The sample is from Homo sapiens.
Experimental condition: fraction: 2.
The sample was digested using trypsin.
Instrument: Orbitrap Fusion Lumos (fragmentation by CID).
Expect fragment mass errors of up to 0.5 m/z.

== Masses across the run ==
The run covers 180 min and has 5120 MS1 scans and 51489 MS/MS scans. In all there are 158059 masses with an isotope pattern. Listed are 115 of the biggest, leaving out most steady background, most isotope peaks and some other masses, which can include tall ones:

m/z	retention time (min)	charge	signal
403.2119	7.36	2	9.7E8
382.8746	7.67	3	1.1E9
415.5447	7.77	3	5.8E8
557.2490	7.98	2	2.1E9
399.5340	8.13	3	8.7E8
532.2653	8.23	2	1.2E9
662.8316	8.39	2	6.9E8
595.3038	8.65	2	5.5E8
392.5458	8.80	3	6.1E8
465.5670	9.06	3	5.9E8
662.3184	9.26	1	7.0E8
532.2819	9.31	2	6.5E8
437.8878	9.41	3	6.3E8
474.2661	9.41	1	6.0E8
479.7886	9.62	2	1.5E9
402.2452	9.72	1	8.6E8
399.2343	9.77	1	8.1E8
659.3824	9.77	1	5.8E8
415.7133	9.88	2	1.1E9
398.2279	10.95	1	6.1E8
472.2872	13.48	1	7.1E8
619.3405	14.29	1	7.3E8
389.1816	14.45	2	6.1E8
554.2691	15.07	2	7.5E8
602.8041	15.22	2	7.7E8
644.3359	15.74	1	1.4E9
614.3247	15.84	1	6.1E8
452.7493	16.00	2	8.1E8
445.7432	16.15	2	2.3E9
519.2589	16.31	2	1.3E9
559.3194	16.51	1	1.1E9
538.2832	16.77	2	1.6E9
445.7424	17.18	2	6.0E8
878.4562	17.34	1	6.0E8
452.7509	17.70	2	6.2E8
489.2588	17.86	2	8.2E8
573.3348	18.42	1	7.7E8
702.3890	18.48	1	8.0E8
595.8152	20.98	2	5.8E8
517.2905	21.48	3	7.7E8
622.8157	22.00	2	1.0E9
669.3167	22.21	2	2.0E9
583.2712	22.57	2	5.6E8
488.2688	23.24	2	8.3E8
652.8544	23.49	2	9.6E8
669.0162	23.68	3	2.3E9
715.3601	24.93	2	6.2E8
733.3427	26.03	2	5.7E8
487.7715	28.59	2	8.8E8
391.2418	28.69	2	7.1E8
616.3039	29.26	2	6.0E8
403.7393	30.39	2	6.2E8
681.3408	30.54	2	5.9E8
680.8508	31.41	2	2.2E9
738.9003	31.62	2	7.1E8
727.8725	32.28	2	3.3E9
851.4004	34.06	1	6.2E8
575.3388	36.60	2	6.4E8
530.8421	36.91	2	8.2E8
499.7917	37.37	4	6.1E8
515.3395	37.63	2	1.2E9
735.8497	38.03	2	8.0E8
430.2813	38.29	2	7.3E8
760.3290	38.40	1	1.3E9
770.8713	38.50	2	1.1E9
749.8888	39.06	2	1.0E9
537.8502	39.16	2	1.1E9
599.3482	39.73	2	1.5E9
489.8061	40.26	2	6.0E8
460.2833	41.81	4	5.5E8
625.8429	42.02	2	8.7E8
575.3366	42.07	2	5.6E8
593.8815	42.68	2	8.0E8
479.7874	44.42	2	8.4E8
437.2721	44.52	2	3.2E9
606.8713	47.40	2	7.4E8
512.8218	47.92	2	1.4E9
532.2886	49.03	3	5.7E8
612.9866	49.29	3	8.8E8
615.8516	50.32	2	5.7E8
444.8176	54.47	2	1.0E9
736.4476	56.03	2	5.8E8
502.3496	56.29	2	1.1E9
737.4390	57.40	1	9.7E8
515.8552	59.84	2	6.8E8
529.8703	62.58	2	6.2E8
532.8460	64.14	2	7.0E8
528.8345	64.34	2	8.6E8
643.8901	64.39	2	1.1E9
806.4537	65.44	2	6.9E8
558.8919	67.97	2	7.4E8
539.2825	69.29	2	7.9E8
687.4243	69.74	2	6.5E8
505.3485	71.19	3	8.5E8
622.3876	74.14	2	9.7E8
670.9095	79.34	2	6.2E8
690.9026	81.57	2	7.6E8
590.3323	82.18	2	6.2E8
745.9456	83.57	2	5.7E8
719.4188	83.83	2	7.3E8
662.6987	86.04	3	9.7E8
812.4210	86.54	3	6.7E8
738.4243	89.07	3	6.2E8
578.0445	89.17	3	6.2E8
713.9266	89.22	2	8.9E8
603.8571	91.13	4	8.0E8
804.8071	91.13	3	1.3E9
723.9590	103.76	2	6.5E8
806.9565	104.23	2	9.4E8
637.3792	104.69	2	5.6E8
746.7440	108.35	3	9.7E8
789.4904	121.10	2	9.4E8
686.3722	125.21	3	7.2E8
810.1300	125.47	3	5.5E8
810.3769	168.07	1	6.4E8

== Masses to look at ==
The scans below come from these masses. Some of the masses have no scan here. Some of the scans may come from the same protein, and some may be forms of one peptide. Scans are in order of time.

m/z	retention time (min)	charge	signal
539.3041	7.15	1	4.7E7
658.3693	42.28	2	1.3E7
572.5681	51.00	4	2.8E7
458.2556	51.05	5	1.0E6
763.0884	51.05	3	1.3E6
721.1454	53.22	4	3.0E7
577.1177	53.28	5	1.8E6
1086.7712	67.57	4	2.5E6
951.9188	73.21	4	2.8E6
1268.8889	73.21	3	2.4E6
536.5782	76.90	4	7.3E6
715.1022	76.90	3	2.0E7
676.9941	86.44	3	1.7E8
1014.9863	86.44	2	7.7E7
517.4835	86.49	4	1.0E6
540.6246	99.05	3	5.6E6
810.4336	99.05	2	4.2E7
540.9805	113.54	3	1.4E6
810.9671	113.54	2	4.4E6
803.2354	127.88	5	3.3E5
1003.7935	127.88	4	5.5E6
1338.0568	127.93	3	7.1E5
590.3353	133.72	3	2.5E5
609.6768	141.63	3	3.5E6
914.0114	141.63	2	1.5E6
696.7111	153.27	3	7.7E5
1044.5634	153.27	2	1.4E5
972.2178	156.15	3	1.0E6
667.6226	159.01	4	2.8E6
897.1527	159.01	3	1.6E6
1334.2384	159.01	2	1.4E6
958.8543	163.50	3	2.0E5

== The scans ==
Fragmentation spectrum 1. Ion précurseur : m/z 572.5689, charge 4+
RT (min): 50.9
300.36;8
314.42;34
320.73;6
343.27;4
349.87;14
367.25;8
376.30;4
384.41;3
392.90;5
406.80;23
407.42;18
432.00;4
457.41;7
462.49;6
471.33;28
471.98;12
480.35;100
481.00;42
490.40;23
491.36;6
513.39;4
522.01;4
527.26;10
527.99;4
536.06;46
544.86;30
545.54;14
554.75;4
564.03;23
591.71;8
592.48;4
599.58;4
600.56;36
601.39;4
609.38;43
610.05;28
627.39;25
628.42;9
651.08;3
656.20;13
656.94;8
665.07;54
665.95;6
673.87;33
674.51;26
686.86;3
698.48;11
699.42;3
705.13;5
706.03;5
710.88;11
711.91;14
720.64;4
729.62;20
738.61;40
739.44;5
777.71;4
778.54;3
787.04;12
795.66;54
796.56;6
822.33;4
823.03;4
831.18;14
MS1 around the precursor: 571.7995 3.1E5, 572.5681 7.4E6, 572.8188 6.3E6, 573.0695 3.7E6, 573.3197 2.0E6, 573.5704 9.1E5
Annotation: b3^2+ = 314.42; b1 = 343.27; b4^2+ = 349.87; y1 = 376.30; b5^2+ or y6^3+ = 406.80; b6^2+ = 471.33; y4^2+ = 480.35; b2 = 490.40; b2 iso1 = 491.36; b7^2+ = 536.06; y5^2+ = 544.86; b8^2+ = 600.56; y6^2+ = 609.38; b3 = 627.39; b3 iso1 = 628.42; b9^2+ = 665.07; y7^2+ = 673.87; b4 = 698.48; b4 iso1 = 699.42; y8^2+ = 738.61; y9^2+ = 795.66; y10^2+ = 831.18
Proposed peptides:
  (+229.16)-LFHANEEEEPEK(+229.16)K(+229.16): 99%

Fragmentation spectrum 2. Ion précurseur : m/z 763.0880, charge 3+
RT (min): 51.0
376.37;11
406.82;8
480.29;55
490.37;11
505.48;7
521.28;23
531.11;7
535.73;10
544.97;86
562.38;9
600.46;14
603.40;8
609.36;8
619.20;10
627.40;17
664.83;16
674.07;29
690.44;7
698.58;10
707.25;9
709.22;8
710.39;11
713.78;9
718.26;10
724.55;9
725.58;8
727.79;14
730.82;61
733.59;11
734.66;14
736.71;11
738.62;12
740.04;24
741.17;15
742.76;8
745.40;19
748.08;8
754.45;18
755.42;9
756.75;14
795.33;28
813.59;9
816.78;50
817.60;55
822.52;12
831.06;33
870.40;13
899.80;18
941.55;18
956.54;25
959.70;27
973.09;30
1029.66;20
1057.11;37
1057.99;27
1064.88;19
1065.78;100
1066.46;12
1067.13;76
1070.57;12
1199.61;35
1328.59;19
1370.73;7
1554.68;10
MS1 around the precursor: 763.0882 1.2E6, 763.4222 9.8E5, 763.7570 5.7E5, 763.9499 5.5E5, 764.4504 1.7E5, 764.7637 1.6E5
The same neutral mass as scan 1, in a different charge state and at about the same time. The peaks in common include scan 1's b4, b7^2+, y1, y4^2+, y5^2+, y7^2+, y8^2+ and y10^2+.
Annotation: y1 = 376.37; y4^2+ = 480.29; b2 = 490.37; b7^2+ = 535.73; y5^2+ = 544.97; b8^2+ or y6-H2O^2+ = 600.46; y6^2+ or b3-H2O = 609.36; b3 = 627.40; y7^2+ = 674.07; b4 = 698.58; b10^2+ = 713.78; y2 = 733.59; y8^2+ = 738.62; y9^2+ or b5-NH3 = 795.33; y10^2+ = 831.06; y11^2+ = 899.80; b6 = 941.55; b12^2+ = 956.54; y4 = 959.70; y12^2+ = 973.09; b7 = 1070.57; b8 = 1199.61; b9 = 1328.59; b11 = 1554.68
Proposed peptides:
  (+229.16)-LFHANEEEEPEK(+229.16)K(+229.16): 99%

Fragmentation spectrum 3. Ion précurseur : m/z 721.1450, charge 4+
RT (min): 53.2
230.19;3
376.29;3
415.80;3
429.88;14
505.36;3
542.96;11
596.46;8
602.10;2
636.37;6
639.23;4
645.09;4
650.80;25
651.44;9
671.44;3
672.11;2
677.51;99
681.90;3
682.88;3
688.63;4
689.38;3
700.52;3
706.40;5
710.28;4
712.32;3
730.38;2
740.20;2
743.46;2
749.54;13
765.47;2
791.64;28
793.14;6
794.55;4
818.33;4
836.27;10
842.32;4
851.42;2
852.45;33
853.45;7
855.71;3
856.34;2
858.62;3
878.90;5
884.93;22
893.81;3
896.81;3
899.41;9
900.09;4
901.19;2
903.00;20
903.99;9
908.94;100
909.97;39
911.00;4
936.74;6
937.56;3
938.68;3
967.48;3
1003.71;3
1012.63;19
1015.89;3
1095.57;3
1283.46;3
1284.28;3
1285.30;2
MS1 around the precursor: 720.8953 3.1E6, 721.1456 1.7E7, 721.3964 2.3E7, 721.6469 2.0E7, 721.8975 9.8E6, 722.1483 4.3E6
Annotation: y1 = 376.29; b4^2+ = 429.88; y2 = 505.36; b6^2+ = 542.96; b10^3+ = 596.46; y3 = 636.37; b8^2+ = 650.80; b12^3+ = 677.51; b14^3+ = 749.54; y4 = 765.47; y9^2+ = 791.64; b16^3+ = 836.27; y5 = 852.45; y5 iso1 = 853.45; b4 = 858.62; b10-H2O^2+ = 884.93; y11^2+ = 899.41; y6 = 967.48; y13^2+ = 1012.63; y7 = 1095.57; y16^2+ = 1283.46
Proposed peptides:
  (+229.16)-SLAK(+229.16)PETDK(+229.16)EQDSEMEK(+229.16): 99%

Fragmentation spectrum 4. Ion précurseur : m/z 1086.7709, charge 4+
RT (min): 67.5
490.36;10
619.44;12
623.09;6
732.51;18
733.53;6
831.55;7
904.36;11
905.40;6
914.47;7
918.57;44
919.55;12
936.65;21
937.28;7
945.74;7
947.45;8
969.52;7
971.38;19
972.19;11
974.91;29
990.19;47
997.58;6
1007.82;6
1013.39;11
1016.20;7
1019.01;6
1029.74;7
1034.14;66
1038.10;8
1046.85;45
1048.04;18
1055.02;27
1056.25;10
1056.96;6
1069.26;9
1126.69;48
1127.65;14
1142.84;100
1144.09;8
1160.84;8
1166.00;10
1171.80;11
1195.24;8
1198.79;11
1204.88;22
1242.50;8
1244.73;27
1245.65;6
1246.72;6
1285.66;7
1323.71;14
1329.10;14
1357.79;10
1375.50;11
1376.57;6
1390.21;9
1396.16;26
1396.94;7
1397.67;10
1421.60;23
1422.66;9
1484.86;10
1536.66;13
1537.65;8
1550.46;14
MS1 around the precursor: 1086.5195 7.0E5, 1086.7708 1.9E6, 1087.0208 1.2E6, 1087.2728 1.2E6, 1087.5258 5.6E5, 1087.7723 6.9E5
Annotation: y2 = 490.36; y3 = 619.44; y9^2+ = 623.09; y4 = 732.51; y4 iso1 = 733.53; y5 = 831.55; b6 or b18^3+ = 904.36; y6 = 918.57; y6 iso1 = 919.55; y18^3+ = 936.65; b13^2+ or b19^3+ = 947.45; y19^3+ = 974.91; b20^3+ = 990.19; y20^3+ = 1013.39; b21^3+ = 1034.14; y14^2+ = 1046.85; b15^2+ = 1069.26; b16^2+ = 1126.69; b24^3+ = 1142.84; b25^3+ = 1171.80; b26^3+ = 1204.88; y9 = 1244.73; y9 iso1 = 1245.65; y29^3+ = 1329.10; y10-H2O = 1357.79; b11 = 1421.60; b11 iso1 = 1422.66; b20^2+ = 1484.86; b12 = 1536.66; b12 iso1 = 1537.65; b21^2+ = 1550.46
Proposed peptides:
  (+229.16)-EGEETEGSEEDDK(+229.16)ENDK(+229.16)TEEMPNDSVLENK(+229.16) via the M+1 peak: 98%

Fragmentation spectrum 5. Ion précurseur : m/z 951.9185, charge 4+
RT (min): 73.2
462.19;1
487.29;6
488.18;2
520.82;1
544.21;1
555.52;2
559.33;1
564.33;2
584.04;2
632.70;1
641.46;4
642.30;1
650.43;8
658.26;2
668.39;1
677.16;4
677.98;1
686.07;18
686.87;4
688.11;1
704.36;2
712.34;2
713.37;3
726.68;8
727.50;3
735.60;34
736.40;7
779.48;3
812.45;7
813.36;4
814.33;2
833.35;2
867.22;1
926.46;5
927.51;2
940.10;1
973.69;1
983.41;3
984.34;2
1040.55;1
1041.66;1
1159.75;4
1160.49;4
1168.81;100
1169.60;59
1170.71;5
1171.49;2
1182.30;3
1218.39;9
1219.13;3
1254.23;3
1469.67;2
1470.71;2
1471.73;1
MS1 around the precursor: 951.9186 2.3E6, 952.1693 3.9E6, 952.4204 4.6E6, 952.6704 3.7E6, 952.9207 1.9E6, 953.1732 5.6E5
Annotation: b2 = 487.29; b2 iso1 = 488.18; b9^2+ = 564.33; b12^2+ = 686.07; y6 = 704.36; b4 = 713.37; b13^2+ = 735.60; b5 = 812.45; b5 iso1 = 813.36; b6 = 926.46; b6 iso1 = 927.51; b7 = 983.41; b7 iso1 = 984.34; b8 = 1040.55; b8 iso1 = 1041.66; y21^2+ = 1168.81; y22^2+ = 1218.39; b13 = 1469.67; b13 iso1 = 1470.71
Proposed peptides:
  (+229.16)-QEPEVNGGSGDAVPSGNEVSENMEEEAENQAESR: 90%

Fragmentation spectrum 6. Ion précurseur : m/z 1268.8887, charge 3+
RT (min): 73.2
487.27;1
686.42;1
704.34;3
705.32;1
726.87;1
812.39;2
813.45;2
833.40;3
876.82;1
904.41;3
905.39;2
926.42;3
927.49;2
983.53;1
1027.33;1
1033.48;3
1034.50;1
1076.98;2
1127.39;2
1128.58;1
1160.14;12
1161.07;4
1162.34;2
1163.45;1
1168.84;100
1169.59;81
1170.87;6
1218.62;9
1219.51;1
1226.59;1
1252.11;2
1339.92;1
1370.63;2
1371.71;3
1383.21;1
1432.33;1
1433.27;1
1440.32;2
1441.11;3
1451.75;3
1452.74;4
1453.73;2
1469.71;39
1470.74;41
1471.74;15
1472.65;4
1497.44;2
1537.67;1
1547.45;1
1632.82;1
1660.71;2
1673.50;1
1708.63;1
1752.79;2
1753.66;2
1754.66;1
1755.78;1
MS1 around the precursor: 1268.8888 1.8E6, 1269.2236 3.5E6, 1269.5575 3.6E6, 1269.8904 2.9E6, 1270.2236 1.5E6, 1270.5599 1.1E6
Same neutral mass as scan 5, in a different charge state and at about the same time. The peaks in common include scan 5's b5, b13, y6 and y21^2+.
Annotation: y6 = 704.34; y6 iso1 = 705.32; b5 = 812.39; y7 = 833.40; y8 = 904.41; y8 iso1 = 905.39; y9 = 1033.48; y9 iso1 = 1034.50; y21-NH3^2+ = 1160.14; y21^2+ = 1168.84; b12 = 1370.63; b13-H2O = 1451.75; b13-NH3 = 1452.74; b13-NH3 iso1 = 1453.73; b13 = 1469.71; b13 iso1 = 1470.74
Proposed peptides:
  (+229.16)-QEPEVNGGSGDAVPSGNEVSENMEEEAENQAESR: 90%

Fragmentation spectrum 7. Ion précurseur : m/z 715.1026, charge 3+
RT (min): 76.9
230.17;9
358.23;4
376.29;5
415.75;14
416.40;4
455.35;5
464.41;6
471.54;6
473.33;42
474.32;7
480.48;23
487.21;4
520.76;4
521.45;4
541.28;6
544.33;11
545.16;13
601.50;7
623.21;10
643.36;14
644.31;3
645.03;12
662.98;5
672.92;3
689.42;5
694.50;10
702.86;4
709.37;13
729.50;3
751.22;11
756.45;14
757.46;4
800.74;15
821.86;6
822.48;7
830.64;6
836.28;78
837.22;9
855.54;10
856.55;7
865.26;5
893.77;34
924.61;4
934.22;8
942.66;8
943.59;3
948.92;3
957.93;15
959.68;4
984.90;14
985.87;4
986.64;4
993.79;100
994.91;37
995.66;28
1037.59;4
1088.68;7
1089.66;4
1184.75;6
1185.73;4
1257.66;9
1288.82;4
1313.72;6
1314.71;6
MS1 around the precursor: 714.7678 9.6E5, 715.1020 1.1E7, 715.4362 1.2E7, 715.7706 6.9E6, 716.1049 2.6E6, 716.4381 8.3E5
Annotation: b1 = 358.23; y1 = 376.29; y3^2+ = 415.75; y2-H2O = 455.35; y2 = 473.33; y2 iso1 = 474.32; y4^2+ = 480.48; b3 = 544.33; y5^2+ = 545.16; y6^2+ = 601.50; b4 = 643.36; b4 iso1 = 644.31; y7^2+ = 645.03; y8^2+ = 694.50; parent-H2O^3+ = 709.37; y9^2+ = 751.22; b5 = 756.45; b5 iso1 = 757.46; y10^2+ = 800.74; y3 = 830.64; b11^2+ = 836.28; b6 = 855.54; b6 iso1 = 856.55; y11^2+ = 865.26; y12^2+ = 893.77; b7-H2O = 924.61; y4 = 959.68; y5 = 1088.68; y5 iso1 = 1089.66; b9 = 1184.75; b9 iso1 = 1185.73; y7 = 1288.82; b10 = 1313.72
Proposed peptides:
  (+229.16)-QGEVIVSIEEK(+229.16)PK(+229.16): 99%

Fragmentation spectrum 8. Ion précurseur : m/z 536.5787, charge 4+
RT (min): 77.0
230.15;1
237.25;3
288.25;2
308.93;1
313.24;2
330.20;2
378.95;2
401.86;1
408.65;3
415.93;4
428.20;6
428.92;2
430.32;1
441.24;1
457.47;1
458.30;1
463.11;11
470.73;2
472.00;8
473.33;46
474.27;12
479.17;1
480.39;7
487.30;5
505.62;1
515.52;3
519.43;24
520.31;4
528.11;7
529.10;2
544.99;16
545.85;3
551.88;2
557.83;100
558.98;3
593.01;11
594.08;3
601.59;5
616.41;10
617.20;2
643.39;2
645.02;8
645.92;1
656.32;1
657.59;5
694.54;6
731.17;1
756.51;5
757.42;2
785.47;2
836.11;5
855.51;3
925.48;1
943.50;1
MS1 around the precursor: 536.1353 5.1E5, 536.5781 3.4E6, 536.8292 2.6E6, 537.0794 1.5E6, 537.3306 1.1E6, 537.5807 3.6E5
The same neutral mass as scan 7, at another charge and at about the same time. Shared peaks include scan 7's b11^2+, y2, y3^2+, y4^2+, y5^2+, y6^2+, y7^2+ and y8^2+.
Annotation: y2^2+ = 237.25; y3^2+ = 415.93; b7-H2O^2+ = 463.11; y2 = 473.33; y2 iso1 = 474.27; y4^2+ = 480.39; b8-H2O^2+ = 519.43; y5^2+ = 544.99; b9^2+ = 593.01; y6^2+ = 601.59; y7^2+ = 645.02; b10^2+ = 657.59; y8^2+ = 694.54; b5 = 756.51; b5 iso1 = 757.42; b11^2+ = 836.11; b6 = 855.51
Proposed peptides:
  (+229.16)-QGEVIVSIEEK(+229.16)PK(+229.16): 99%

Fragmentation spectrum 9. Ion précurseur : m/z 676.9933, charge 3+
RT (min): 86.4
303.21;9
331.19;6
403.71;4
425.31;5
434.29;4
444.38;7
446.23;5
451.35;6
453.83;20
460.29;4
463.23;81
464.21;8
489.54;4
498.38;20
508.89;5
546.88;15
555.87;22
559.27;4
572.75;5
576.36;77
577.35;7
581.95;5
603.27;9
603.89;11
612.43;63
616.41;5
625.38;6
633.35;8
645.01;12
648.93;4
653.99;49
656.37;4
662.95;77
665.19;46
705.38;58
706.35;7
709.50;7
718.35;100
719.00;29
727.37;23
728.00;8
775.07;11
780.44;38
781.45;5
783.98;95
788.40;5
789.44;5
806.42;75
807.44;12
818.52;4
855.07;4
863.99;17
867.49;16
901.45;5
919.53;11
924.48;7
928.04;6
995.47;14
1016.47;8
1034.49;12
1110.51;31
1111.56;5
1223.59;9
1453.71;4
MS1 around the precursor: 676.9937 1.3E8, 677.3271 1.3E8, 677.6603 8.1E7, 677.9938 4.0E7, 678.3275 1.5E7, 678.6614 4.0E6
Annotation: y2 = 303.21; y6^2+ = 403.71; b2-H2O = 444.38; y3-NH3 = 446.23; y7^2+ = 460.29; y3 = 463.23; y3 iso1 = 464.21; b8^2+ = 498.38; y8-H2O^2+ = 508.89; b9-H2O^2+ = 546.88; b9^2+ = 555.87; y4 or b3 = 576.36; y10^2+ = 581.95; b10-H2O^2+ = 603.27; b10^2+ = 612.43; y11^2+ = 625.38; b4 = 633.35; b11-H2O^2+ = 653.99; b11^2+ = 662.95; y5 = 705.38; y5 iso1 = 706.35; b12-H2O^2+ or y13-H2O^2+ = 718.35; y13^2+ or b12^2+ = 727.37; b13-H2O^2+ = 775.07; b5 = 780.44; b5 iso1 = 781.45; b13^2+ = 783.98; y6-H2O = 788.40; y6-NH3 = 789.44; y6 = 806.42; y6 iso1 = 807.44; b14-H2O^2+ = 855.07; b14^2+ = 863.99; b6 = 867.49; y7-H2O = 901.45; y7 = 919.53; b7 = 924.48; b15^2+ = 928.04; b8 = 995.47; y8-H2O = 1016.47; y8 = 1034.49; b9 = 1110.51; b9 iso1 = 1111.56; b10 = 1223.59
Proposed peptides:
  (+229.16)-MTNGFSGADLTEIC(+57.02)QR: 99%

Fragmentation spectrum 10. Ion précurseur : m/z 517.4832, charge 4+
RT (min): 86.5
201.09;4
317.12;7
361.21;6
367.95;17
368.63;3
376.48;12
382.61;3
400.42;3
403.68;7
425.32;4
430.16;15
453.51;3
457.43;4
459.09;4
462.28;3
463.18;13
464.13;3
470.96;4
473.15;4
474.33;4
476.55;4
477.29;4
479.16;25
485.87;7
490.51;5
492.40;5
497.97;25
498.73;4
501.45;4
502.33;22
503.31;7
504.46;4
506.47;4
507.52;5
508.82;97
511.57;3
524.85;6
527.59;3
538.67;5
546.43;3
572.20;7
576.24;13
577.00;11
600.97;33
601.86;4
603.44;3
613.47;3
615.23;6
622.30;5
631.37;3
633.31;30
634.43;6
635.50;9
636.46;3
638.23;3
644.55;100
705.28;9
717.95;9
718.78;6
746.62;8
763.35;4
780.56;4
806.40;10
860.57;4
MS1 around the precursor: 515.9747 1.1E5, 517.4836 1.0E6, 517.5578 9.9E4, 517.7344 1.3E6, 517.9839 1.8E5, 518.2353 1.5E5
Relative to scan 9, this peptide measures about 37.95 Da heavier. The peaks in common include that scan's b4, y3, y5 and y6. Moved by the same mass, divided by the ion's charge: that scan's y10^2+ to 600.97, y11^2+ to 644.55.
Annotation: b1 = 361.21; b2 = 462.28; y3 = 463.18; y3 iso1 = 464.13; y9^2+ = 572.20; y4 or b3 = 576.24; y10^2+ = 600.97; b4-H2O = 615.23; b4 = 633.31; b4 iso1 = 634.43; y11^2+ = 644.55; y5 = 705.28; y12^2+ = 717.95; b5-NH3 = 763.35; y6 = 806.40
Proposed peptides:
  (+229.16)-MTNGFSGADLTEIC(+57.02)QR and a calcium ion in place of two protons (+37.947 Da), position not fixed by the fragments: 90%

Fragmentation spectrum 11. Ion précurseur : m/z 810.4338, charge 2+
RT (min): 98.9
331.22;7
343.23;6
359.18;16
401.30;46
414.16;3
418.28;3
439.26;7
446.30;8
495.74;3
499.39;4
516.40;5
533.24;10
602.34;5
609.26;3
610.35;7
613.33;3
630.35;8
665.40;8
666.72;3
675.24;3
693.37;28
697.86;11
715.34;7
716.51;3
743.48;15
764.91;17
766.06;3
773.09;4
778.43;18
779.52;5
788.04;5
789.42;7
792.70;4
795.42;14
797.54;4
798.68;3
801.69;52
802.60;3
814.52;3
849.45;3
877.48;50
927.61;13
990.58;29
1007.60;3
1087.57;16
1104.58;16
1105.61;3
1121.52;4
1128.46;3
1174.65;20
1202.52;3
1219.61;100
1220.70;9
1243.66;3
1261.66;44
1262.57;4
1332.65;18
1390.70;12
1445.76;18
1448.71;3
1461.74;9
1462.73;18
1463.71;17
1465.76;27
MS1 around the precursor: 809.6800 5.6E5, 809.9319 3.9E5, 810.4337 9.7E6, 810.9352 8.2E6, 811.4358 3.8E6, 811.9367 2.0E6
Annotation: a1 = 331.22; b1 = 359.18; y3 = 401.30; a2 = 418.28; b2 = 446.30; y4-NH3 = 499.39; y4 = 516.40; b3 = 533.24; y5-NH3 = 613.33; y5 = 630.35; a4 = 665.40; b4-H2O = 675.24; b4 = 693.37; y6 = 743.48; a5 = 778.43; b5-NH3 = 789.42; y7-NH3 = 797.54; y7-NH3 iso1 = 798.68; parent-H2O^2+ = 801.69; y7 = 814.52; a6 = 849.45; b6 = 877.48; y8 = 927.61; b7 = 990.58; y9 = 1087.57; b8 = 1104.58; b8 iso1 = 1105.61; y10 = 1174.65; b9-NH3 = 1202.52; b9 = 1219.61; b9 iso1 = 1220.70; y11-H2O = 1243.66; y11 = 1261.66; y11 iso1 = 1262.57; b10 = 1332.65; b11 = 1445.76
Proposed peptides:
  (+229.16)-ESSC(+57.02)LALNDLLR: 99%

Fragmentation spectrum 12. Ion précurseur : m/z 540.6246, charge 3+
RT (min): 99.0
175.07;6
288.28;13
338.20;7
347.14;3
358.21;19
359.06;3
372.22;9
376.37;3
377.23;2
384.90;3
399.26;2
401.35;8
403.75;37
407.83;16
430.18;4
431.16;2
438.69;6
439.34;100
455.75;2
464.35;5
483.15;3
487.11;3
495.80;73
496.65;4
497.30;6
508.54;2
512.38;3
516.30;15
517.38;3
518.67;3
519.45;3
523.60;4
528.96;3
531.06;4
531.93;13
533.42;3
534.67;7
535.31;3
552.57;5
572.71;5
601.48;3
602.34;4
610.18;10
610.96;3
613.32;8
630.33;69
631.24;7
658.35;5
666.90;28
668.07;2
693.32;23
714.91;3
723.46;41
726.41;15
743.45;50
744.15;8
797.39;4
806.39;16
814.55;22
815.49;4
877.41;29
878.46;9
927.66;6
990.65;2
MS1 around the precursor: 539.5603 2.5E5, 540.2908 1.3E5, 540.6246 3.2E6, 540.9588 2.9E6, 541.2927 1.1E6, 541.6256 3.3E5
Same neutral mass as scan 11, in a different charge state and at about the same time. The peaks in common include scan 11's b6, b7, y3, y4, y5, y6, y7 and y8.
Annotation: y1 = 175.07; y2 = 288.28; y6^2+ = 372.22; y3 = 401.35; b5^2+ = 403.75; y7^2+ = 407.83; b6^2+ = 439.34; y8^2+ = 464.35; b7^2+ = 495.80; y4 = 516.30; y4 iso1 = 517.38; b3 = 533.42; b9^2+ = 610.18; y5-NH3 = 613.32; y5 = 630.33; y5 iso1 = 631.24; b10^2+ = 666.90; b4 = 693.32; b11^2+ = 723.46; y6-NH3 = 726.41; y6 = 743.45; b5 = 806.39; y7 = 814.55; y7 iso1 = 815.49; b6 = 877.41; b6 iso1 = 878.46; y8 = 927.66; b7 = 990.65
Proposed peptides:
  (+229.16)-ESSC(+57.02)LALNDLLR: 99%

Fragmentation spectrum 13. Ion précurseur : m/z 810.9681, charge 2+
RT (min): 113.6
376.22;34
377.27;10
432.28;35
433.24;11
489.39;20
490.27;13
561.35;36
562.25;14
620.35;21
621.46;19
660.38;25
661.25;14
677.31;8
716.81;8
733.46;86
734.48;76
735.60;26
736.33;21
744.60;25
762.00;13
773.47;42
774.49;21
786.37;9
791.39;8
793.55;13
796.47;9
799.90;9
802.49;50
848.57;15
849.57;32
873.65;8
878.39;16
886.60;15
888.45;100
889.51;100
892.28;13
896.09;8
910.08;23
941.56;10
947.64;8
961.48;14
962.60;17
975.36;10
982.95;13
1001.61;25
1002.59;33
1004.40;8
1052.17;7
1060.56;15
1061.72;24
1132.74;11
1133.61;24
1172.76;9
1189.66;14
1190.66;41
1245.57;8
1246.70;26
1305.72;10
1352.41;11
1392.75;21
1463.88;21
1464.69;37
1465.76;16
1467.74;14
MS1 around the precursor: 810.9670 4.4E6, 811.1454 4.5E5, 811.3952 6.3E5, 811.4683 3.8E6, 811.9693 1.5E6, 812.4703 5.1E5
Annotation: y1 = 376.22; y1 iso1 = 377.27; b2 = 432.28; b2 iso1 = 433.24; y2 = 489.39; b3 = 561.35; b3 iso1 = 562.25; y3 = 620.35; b4 = 660.38; b4 iso1 = 661.25; y4 = 733.46; b5 = 773.47; b5 iso1 = 774.49; y5 = 848.57; b6 = 888.45; b7 = 1001.61; y7 = 1060.56; b8 = 1132.74; y8-NH3 = 1172.76; y8 = 1189.66; b9 = 1245.57
Proposed peptides:
  (+229.16)-SDEVIDLMIK(+229.16): 99%

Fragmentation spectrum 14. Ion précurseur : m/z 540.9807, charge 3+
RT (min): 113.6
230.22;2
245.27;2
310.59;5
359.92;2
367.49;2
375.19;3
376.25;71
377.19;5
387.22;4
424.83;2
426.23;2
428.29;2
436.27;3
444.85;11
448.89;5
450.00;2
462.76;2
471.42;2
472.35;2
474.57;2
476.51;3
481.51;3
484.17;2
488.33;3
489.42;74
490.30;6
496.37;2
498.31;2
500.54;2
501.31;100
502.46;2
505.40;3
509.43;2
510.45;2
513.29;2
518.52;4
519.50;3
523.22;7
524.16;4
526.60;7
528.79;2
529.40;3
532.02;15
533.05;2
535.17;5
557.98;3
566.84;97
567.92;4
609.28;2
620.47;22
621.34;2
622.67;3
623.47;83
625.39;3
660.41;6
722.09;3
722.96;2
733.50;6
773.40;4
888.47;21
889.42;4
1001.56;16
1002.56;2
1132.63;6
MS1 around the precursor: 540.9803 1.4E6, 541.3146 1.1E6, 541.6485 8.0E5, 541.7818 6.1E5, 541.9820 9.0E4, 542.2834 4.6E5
The same neutral mass as scan 13, at another charge and at about the same time. Recurring here: that scan's b5, b6, b7, b8, y1, y2, y3 and y4.
Annotation: y2^2+ = 245.27; y1 = 376.25; y1 iso1 = 377.19; b5^2+ = 387.22; y5^2+ = 424.83; b6^2+ = 444.85; y2-H2O = 471.42; y6^2+ = 481.51; y2 = 489.42; y2 iso1 = 490.30; b7^2+ = 501.31; b8^2+ = 566.84; y3 = 620.47; y3 iso1 = 621.34; b9^2+ = 623.47; b4 = 660.41; y4 = 733.50; b5 = 773.40; b6 = 888.47; b6 iso1 = 889.42; b7 = 1001.56; b7 iso1 = 1002.56; b8 = 1132.63
Proposed peptides:
  (+229.16)-SDEVIDLMIK(+229.16): 99%

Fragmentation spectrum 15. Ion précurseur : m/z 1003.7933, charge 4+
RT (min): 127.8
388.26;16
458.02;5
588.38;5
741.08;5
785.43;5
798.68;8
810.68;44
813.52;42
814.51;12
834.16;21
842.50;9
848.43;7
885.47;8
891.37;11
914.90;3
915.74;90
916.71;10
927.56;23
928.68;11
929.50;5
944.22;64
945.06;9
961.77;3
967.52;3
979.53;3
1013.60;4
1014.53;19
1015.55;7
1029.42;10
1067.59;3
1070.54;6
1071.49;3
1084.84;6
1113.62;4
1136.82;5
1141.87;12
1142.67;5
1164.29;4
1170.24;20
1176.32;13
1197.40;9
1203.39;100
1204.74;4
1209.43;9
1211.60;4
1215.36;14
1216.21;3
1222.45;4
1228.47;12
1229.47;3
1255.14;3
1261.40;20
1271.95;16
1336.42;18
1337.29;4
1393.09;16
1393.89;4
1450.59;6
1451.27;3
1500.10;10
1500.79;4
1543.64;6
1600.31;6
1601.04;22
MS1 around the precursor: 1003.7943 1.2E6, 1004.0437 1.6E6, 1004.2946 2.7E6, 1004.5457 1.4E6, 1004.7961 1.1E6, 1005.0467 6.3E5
Annotation: y4 = 388.26; b4^2+ = 458.02; y6 = 588.38; b9^2+ = 741.08; b10^2+ = 798.68; y8 = 813.52; y8 iso1 = 814.51; b11^2+ = 834.16; b12^2+ = 915.74; y9 = 927.56; y9 iso1 = 928.68; b13^2+ = 944.22; y10 = 1014.53; y10 iso1 = 1015.55; b16^2+ = 1084.84; y11 = 1113.62; b17^2+ = 1141.87; y23^2+ = 1209.43; y12-NH3 = 1211.60; b18^2+ = 1215.36; b19^2+ = 1271.95; b20^2+ = 1336.42; b21^2+ = 1393.09; b22^2+ = 1450.59; b23^2+ = 1500.10; b24^2+ = 1543.64; b25^2+ = 1600.31
Proposed peptides:
  (+229.16)-LITK(+229.16)PQNLNDAYGPPSNFLEIDVSNPQTVGVGR: 99%

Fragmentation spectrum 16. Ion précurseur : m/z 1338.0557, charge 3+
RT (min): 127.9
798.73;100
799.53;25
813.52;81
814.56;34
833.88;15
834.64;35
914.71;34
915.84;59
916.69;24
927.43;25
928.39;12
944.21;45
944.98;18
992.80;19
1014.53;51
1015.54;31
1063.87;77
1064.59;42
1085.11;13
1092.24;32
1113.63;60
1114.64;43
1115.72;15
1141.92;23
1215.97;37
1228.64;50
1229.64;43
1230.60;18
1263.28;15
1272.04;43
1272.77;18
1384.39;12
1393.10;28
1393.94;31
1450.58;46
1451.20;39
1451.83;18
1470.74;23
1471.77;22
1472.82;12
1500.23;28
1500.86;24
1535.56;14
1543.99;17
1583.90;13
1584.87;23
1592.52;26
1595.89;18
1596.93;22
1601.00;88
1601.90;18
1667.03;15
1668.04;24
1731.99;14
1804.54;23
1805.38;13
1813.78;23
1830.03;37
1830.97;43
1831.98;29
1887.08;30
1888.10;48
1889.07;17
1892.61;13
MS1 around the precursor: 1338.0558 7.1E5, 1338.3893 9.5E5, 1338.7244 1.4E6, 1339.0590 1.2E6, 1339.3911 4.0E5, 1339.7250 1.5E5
The same neutral mass as scan 15, at another charge and at about the same time. The peaks in common include scan 15's b19^2+, b21^2+, b22^2+, b23^2+, y8, y9, y10 and y11.
Annotation: b10^2+ = 798.73; y8 = 813.52; y8 iso1 = 814.56; b4 = 914.71; b12^2+ = 915.84; y9 = 927.43; y9 iso1 = 928.39; b13^2+ = 944.21; b14^2+ = 992.80; y10 = 1014.53; y10 iso1 = 1015.54; y20^2+ = 1063.87; b16^2+ = 1085.11; y21^2+ = 1092.24; y11 = 1113.63; y11 iso1 = 1114.64; b17^2+ = 1141.92; y12 = 1228.64; y12 iso1 = 1229.64; b19^2+ = 1272.04; b21^2+ = 1393.10; b22^2+ = 1450.58; y14 = 1470.74; y14 iso1 = 1471.77; b23^2+ = 1500.23; y15 = 1583.90; b10 = 1595.89; b10 iso1 = 1596.93; b11 = 1667.03; b12 = 1830.03; b12 iso1 = 1830.97; b13 = 1887.08
Proposed peptides:
  (+229.16)-LITK(+229.16)PQNLNDAYGPPSNFLEIDVSNPQTVGVGR: 99%

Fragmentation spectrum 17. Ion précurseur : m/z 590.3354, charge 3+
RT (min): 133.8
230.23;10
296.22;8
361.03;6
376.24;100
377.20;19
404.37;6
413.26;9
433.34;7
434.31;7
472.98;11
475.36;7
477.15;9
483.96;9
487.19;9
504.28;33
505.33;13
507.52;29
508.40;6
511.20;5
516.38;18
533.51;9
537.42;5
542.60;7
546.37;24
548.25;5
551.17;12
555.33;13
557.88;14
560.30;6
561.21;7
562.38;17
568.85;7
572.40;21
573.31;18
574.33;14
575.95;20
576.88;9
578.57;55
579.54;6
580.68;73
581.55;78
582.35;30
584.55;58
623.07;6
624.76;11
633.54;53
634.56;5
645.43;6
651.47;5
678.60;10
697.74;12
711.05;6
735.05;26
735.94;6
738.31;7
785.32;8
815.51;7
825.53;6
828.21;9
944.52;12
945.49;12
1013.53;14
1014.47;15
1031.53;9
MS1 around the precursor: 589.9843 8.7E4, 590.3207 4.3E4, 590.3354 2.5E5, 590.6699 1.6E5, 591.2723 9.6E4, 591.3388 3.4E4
Annotation: y3^2+ = 296.22; y1 = 376.24; y1 iso1 = 377.20; y5^2+ = 413.26; b6^2+ = 472.98; y2-NH3 = 487.19; y2 = 504.28; y2 iso1 = 505.33; b7-H2O^2+ = 507.52; b7^2+ = 516.38; b8-H2O^2+ = 580.68; parent-H2O^3+ = 584.55; b9^2+ = 633.54; b10^2+ = 697.74; y4 = 738.31; b5 = 815.51; y5 = 825.53; b6 = 944.52; b7-H2O = 1013.53; b7 = 1031.53
Proposed peptides:
  (+229.16)-LLMDLESFSQK(+229.16): 99%

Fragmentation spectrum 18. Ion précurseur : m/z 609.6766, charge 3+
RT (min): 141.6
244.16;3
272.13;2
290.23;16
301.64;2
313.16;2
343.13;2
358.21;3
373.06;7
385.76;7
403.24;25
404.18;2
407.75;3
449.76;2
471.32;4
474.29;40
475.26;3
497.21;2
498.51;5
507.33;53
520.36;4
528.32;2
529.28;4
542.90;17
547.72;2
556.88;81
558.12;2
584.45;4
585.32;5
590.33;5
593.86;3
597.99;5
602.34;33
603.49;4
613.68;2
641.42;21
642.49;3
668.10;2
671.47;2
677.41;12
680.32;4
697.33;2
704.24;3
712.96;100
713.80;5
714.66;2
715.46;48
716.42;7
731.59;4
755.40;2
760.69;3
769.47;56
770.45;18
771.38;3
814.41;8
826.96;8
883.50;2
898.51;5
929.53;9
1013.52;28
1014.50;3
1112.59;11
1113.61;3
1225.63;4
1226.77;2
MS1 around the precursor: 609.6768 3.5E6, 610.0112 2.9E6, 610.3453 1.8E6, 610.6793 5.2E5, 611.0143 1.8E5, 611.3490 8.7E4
Annotation: y2 = 290.23; b1 = 343.13; y6^2+ = 358.21; y3 = 403.24; y3 iso1 = 404.18; y7^2+ = 407.75; b2 = 471.32; y4 = 474.29; y4 iso1 = 475.26; b7^2+ = 507.33; y9-H2O^2+ = 520.36; b3 = 528.32; y9^2+ = 529.28; b8^2+ = 556.88; y10^2+ = 593.86; y5 = 602.34; y5 iso1 = 603.49; b4 = 641.42; b4 iso1 = 642.49; b10^2+ = 677.41; b11^2+ = 712.96; y6 = 715.46; y6 iso1 = 716.42; b12^2+ = 769.47; y7 = 814.41; b13^2+ = 826.96; b6 = 898.51; y8 = 929.53; b7 = 1013.52; b7 iso1 = 1014.50; b8 = 1112.59; b8 iso1 = 1113.61; b9 = 1225.63; b9 iso1 = 1226.77
Proposed peptides:
  (+229.16)-LQGLEQDVLQAIDR: 99%

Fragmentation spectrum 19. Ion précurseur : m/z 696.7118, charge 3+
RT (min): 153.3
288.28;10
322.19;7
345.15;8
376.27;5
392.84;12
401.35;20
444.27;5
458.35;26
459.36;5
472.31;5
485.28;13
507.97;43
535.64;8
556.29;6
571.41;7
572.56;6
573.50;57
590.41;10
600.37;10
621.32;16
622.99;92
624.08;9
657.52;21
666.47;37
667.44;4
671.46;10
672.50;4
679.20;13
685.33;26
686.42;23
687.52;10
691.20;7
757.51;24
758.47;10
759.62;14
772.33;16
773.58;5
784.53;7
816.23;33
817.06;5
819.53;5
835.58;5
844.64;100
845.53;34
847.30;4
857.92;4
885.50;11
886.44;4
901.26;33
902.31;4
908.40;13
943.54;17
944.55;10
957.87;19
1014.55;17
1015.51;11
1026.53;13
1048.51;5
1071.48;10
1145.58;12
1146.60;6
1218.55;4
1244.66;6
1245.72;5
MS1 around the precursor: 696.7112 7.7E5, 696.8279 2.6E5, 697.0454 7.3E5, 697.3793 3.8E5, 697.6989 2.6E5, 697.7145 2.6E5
Annotation: y2 = 288.28; b5^2+ = 392.84; y3 = 401.35; a2 = 444.27; y4 = 458.35; y4 iso1 = 459.36; b7^2+ = 507.97; y5 = 571.41; b8^2+ = 573.50; b3 = 600.37; b9^2+ = 622.99; b10-H2O^2+ = 657.52; b10^2+ = 666.47; b4 = 671.46; b4 iso1 = 672.50; y6 = 686.42; y6 iso1 = 687.52; y7 = 757.51; y7 iso1 = 758.47; b12^2+ = 759.62; b5 = 784.53; b13^2+ = 816.23; b14-H2O^2+ = 835.58; b14^2+ or y8 = 844.64; b15^2+ = 901.26; y9 = 943.54; y9 iso1 = 944.55; b16^2+ = 957.87; b7 = 1014.55; b7 iso1 = 1015.51; b8 = 1145.58; b8 iso1 = 1146.60; b9 = 1244.66; b9 iso1 = 1245.72
Proposed peptides:
  (+229.16)-ELQALDDMVSADIGILR: 99%

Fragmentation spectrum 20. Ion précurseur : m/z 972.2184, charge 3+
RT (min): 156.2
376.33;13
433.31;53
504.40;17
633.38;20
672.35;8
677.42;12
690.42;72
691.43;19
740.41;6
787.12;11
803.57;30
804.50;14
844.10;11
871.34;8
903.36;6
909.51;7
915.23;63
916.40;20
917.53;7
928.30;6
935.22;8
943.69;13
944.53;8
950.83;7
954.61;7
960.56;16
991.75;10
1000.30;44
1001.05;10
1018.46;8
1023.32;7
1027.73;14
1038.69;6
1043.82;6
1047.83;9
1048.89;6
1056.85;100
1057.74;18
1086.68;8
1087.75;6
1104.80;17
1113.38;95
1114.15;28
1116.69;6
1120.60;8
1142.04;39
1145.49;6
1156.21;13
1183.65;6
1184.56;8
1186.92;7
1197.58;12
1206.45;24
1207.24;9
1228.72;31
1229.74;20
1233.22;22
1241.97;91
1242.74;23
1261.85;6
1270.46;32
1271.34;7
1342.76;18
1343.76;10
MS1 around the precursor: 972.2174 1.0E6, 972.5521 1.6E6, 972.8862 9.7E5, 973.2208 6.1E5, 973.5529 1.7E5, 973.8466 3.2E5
Annotation: none
Proposed peptides: no confident match

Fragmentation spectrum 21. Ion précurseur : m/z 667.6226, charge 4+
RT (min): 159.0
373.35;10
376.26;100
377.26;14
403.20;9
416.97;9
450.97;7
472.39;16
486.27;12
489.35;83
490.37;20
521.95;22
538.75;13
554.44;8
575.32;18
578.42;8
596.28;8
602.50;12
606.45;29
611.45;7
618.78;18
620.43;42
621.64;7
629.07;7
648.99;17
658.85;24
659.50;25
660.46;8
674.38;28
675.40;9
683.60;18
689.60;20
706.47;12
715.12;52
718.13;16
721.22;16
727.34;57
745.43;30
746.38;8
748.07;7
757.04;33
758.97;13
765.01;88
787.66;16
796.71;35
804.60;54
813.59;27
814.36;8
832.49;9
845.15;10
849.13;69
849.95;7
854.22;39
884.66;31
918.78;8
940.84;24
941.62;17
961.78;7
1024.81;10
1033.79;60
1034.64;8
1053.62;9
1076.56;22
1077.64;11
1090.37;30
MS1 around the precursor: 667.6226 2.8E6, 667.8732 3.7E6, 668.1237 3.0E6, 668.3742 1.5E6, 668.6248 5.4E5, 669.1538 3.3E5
Annotation: y1 = 376.26; y1 iso1 = 377.26; y6^2+ = 450.97; y7^2+ = 486.27; y2 = 489.35; y2 iso1 = 490.37; y8^2+ = 521.95; b3 = 575.32; y9^2+ = 578.42; y3 = 602.50; y10^2+ = 629.07; b10^2+ = 648.99; y4 = 659.50; y4 iso1 = 660.46; b4 = 674.38; b4 iso1 = 675.40; y12^2+ = 715.12; b5 = 745.43; b5 iso1 = 746.38; b12-H2O^2+ = 748.07; b12^2+ = 757.04; y5 or y13-H2O^2+ = 787.66; y13^2+ = 796.71; b13-H2O^2+ = 804.60; b13^2+ = 813.59; b6 = 832.49; y14-H2O^2+ = 845.15; b14^2+ = 849.13; y14^2+ = 854.22; b15^2+ = 884.66; y15^2+ = 918.78; b18^2+ = 1033.79; b8 = 1076.56; b8 iso1 = 1077.64; b19^2+ = 1090.37
Proposed peptides:
  (+229.16)-MTLVASEDYGDTLAAIQGLLK(+229.16): 99%

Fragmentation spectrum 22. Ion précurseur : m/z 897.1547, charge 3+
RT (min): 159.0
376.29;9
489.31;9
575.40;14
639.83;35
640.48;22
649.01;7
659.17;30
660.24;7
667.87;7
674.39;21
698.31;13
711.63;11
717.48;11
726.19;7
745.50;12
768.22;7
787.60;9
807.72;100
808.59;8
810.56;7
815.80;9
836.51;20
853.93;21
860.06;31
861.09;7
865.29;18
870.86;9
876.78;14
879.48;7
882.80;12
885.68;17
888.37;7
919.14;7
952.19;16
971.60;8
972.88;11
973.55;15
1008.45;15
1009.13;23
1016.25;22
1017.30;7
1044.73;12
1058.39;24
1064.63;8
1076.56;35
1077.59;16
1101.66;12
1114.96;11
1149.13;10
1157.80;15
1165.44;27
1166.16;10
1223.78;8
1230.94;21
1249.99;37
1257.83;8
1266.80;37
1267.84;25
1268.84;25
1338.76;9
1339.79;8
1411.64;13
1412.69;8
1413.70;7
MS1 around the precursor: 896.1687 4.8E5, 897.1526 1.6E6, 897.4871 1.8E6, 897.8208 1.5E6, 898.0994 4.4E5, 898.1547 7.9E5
Annotation: none
Proposed peptides: unknown

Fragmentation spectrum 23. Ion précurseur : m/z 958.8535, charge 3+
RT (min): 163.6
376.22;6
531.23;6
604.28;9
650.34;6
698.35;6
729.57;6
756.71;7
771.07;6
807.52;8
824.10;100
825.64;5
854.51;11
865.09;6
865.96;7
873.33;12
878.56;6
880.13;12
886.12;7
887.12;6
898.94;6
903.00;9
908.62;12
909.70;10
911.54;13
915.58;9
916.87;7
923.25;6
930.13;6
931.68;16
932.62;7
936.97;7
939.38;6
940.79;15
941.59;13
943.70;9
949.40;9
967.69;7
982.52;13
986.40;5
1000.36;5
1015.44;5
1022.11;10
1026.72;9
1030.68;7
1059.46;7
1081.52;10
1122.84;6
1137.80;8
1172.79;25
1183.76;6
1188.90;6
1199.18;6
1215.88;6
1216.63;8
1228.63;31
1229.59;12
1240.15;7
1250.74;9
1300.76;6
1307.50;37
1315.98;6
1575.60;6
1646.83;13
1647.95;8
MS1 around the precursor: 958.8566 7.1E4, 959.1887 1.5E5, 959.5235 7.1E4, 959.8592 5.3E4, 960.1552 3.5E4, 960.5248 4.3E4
Annotation: y5 = 531.23; b13^2+ = 824.10; y8 = 854.51; y9 = 911.54; b16^2+ = 982.52; b18^2+ = 1059.46; b20^2+ = 1172.79; b9 = 1183.76; y12 = 1228.63; y12 iso1 = 1229.59; b22-H2O^2+ = 1250.74; b23-H2O^2+ = 1307.50; b13 = 1646.83; b13 iso1 = 1647.95
Proposed peptides:
  (+229.16)-LVAAPLFELYDNAPGYGPIISSLPQ: 90%

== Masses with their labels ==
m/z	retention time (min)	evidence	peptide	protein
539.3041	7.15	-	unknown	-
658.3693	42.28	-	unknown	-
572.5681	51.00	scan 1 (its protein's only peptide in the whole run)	(+229.16)-LFHANEEEEPEK(+229.16)K(+229.16)	NAV1 (rests on one peptide)
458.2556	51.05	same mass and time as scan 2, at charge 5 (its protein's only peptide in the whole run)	(+229.16)-LFHANEEEEPEK(+229.16)K(+229.16)	NAV1 (rests on one peptide)
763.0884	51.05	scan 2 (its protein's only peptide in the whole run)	(+229.16)-LFHANEEEEPEK(+229.16)K(+229.16)	NAV1 (rests on one peptide)
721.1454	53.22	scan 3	(+229.16)-SLAK(+229.16)PETDK(+229.16)EQDSEMEK(+229.16)	NASP
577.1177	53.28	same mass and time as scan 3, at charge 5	(+229.16)-SLAK(+229.16)PETDK(+229.16)EQDSEMEK(+229.16)	NASP
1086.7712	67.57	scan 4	(+229.16)-EGEETEGSEEDDK(+229.16)ENDK(+229.16)TEEMPNDSVLENK(+229.16) via the M+1 peak	NASP
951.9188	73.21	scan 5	(+229.16)-QEPEVNGGSGDAVPSGNEVSENMEEEAENQAESR	NASP
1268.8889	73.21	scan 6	(+229.16)-QEPEVNGGSGDAVPSGNEVSENMEEEAENQAESR	NASP
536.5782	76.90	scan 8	(+229.16)-QGEVIVSIEEK(+229.16)PK(+229.16)	NASP
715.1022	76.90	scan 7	(+229.16)-QGEVIVSIEEK(+229.16)PK(+229.16)	NASP
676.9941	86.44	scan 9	(+229.16)-MTNGFSGADLTEIC(+57.02)QR	VCP
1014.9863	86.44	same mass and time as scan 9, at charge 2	(+229.16)-MTNGFSGADLTEIC(+57.02)QR	VCP
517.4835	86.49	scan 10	(+229.16)-MTNGFSGADLTEIC(+57.02)QR and a calcium ion in place of two protons (+37.947 Da), position not fixed by the fragments	VCP
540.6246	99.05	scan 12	(+229.16)-ESSC(+57.02)LALNDLLR	ECPAS
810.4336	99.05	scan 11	(+229.16)-ESSC(+57.02)LALNDLLR	ECPAS
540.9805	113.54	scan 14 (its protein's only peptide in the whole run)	(+229.16)-SDEVIDLMIK(+229.16)	PHF10 (rests on one peptide)
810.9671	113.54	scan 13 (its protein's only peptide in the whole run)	(+229.16)-SDEVIDLMIK(+229.16)	PHF10 (rests on one peptide)
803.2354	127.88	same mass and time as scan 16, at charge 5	(+229.16)-LITK(+229.16)PQNLNDAYGPPSNFLEIDVSNPQTVGVGR	SNX3
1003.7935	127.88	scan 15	(+229.16)-LITK(+229.16)PQNLNDAYGPPSNFLEIDVSNPQTVGVGR	SNX3
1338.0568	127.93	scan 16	(+229.16)-LITK(+229.16)PQNLNDAYGPPSNFLEIDVSNPQTVGVGR	SNX3
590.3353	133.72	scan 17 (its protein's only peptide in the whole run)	(+229.16)-LLMDLESFSQK(+229.16)	PPP2R3A (rests on one peptide)
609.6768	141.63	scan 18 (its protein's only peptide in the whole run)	(+229.16)-LQGLEQDVLQAIDR	NCKIPSD (rests on one peptide)
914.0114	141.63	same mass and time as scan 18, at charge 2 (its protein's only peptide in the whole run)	(+229.16)-LQGLEQDVLQAIDR	NCKIPSD (rests on one peptide)
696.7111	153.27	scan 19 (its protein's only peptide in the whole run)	(+229.16)-ELQALDDMVSADIGILR	GORAB (rests on one peptide)
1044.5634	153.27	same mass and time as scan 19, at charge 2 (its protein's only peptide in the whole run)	(+229.16)-ELQALDDMVSADIGILR	GORAB (rests on one peptide)
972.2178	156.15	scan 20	unknown	-
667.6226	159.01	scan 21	(+229.16)-MTLVASEDYGDTLAAIQGLLK(+229.16)	SPTAN1
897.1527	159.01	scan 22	unknown	-
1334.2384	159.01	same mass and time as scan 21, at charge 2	(+229.16)-MTLVASEDYGDTLAAIQGLLK(+229.16)	SPTAN1
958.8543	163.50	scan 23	(+229.16)-LVAAPLFELYDNAPGYGPIISSLPQ	NUDT21

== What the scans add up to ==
- Scans 3, 4, 5, 6, 7 and 8: 4 peptides of Nuclear autoantigenic sperm protein (NASP, P49321). These scans cover residues 164-180, 263-275, 473-502 and 737-770 of its 788 residues.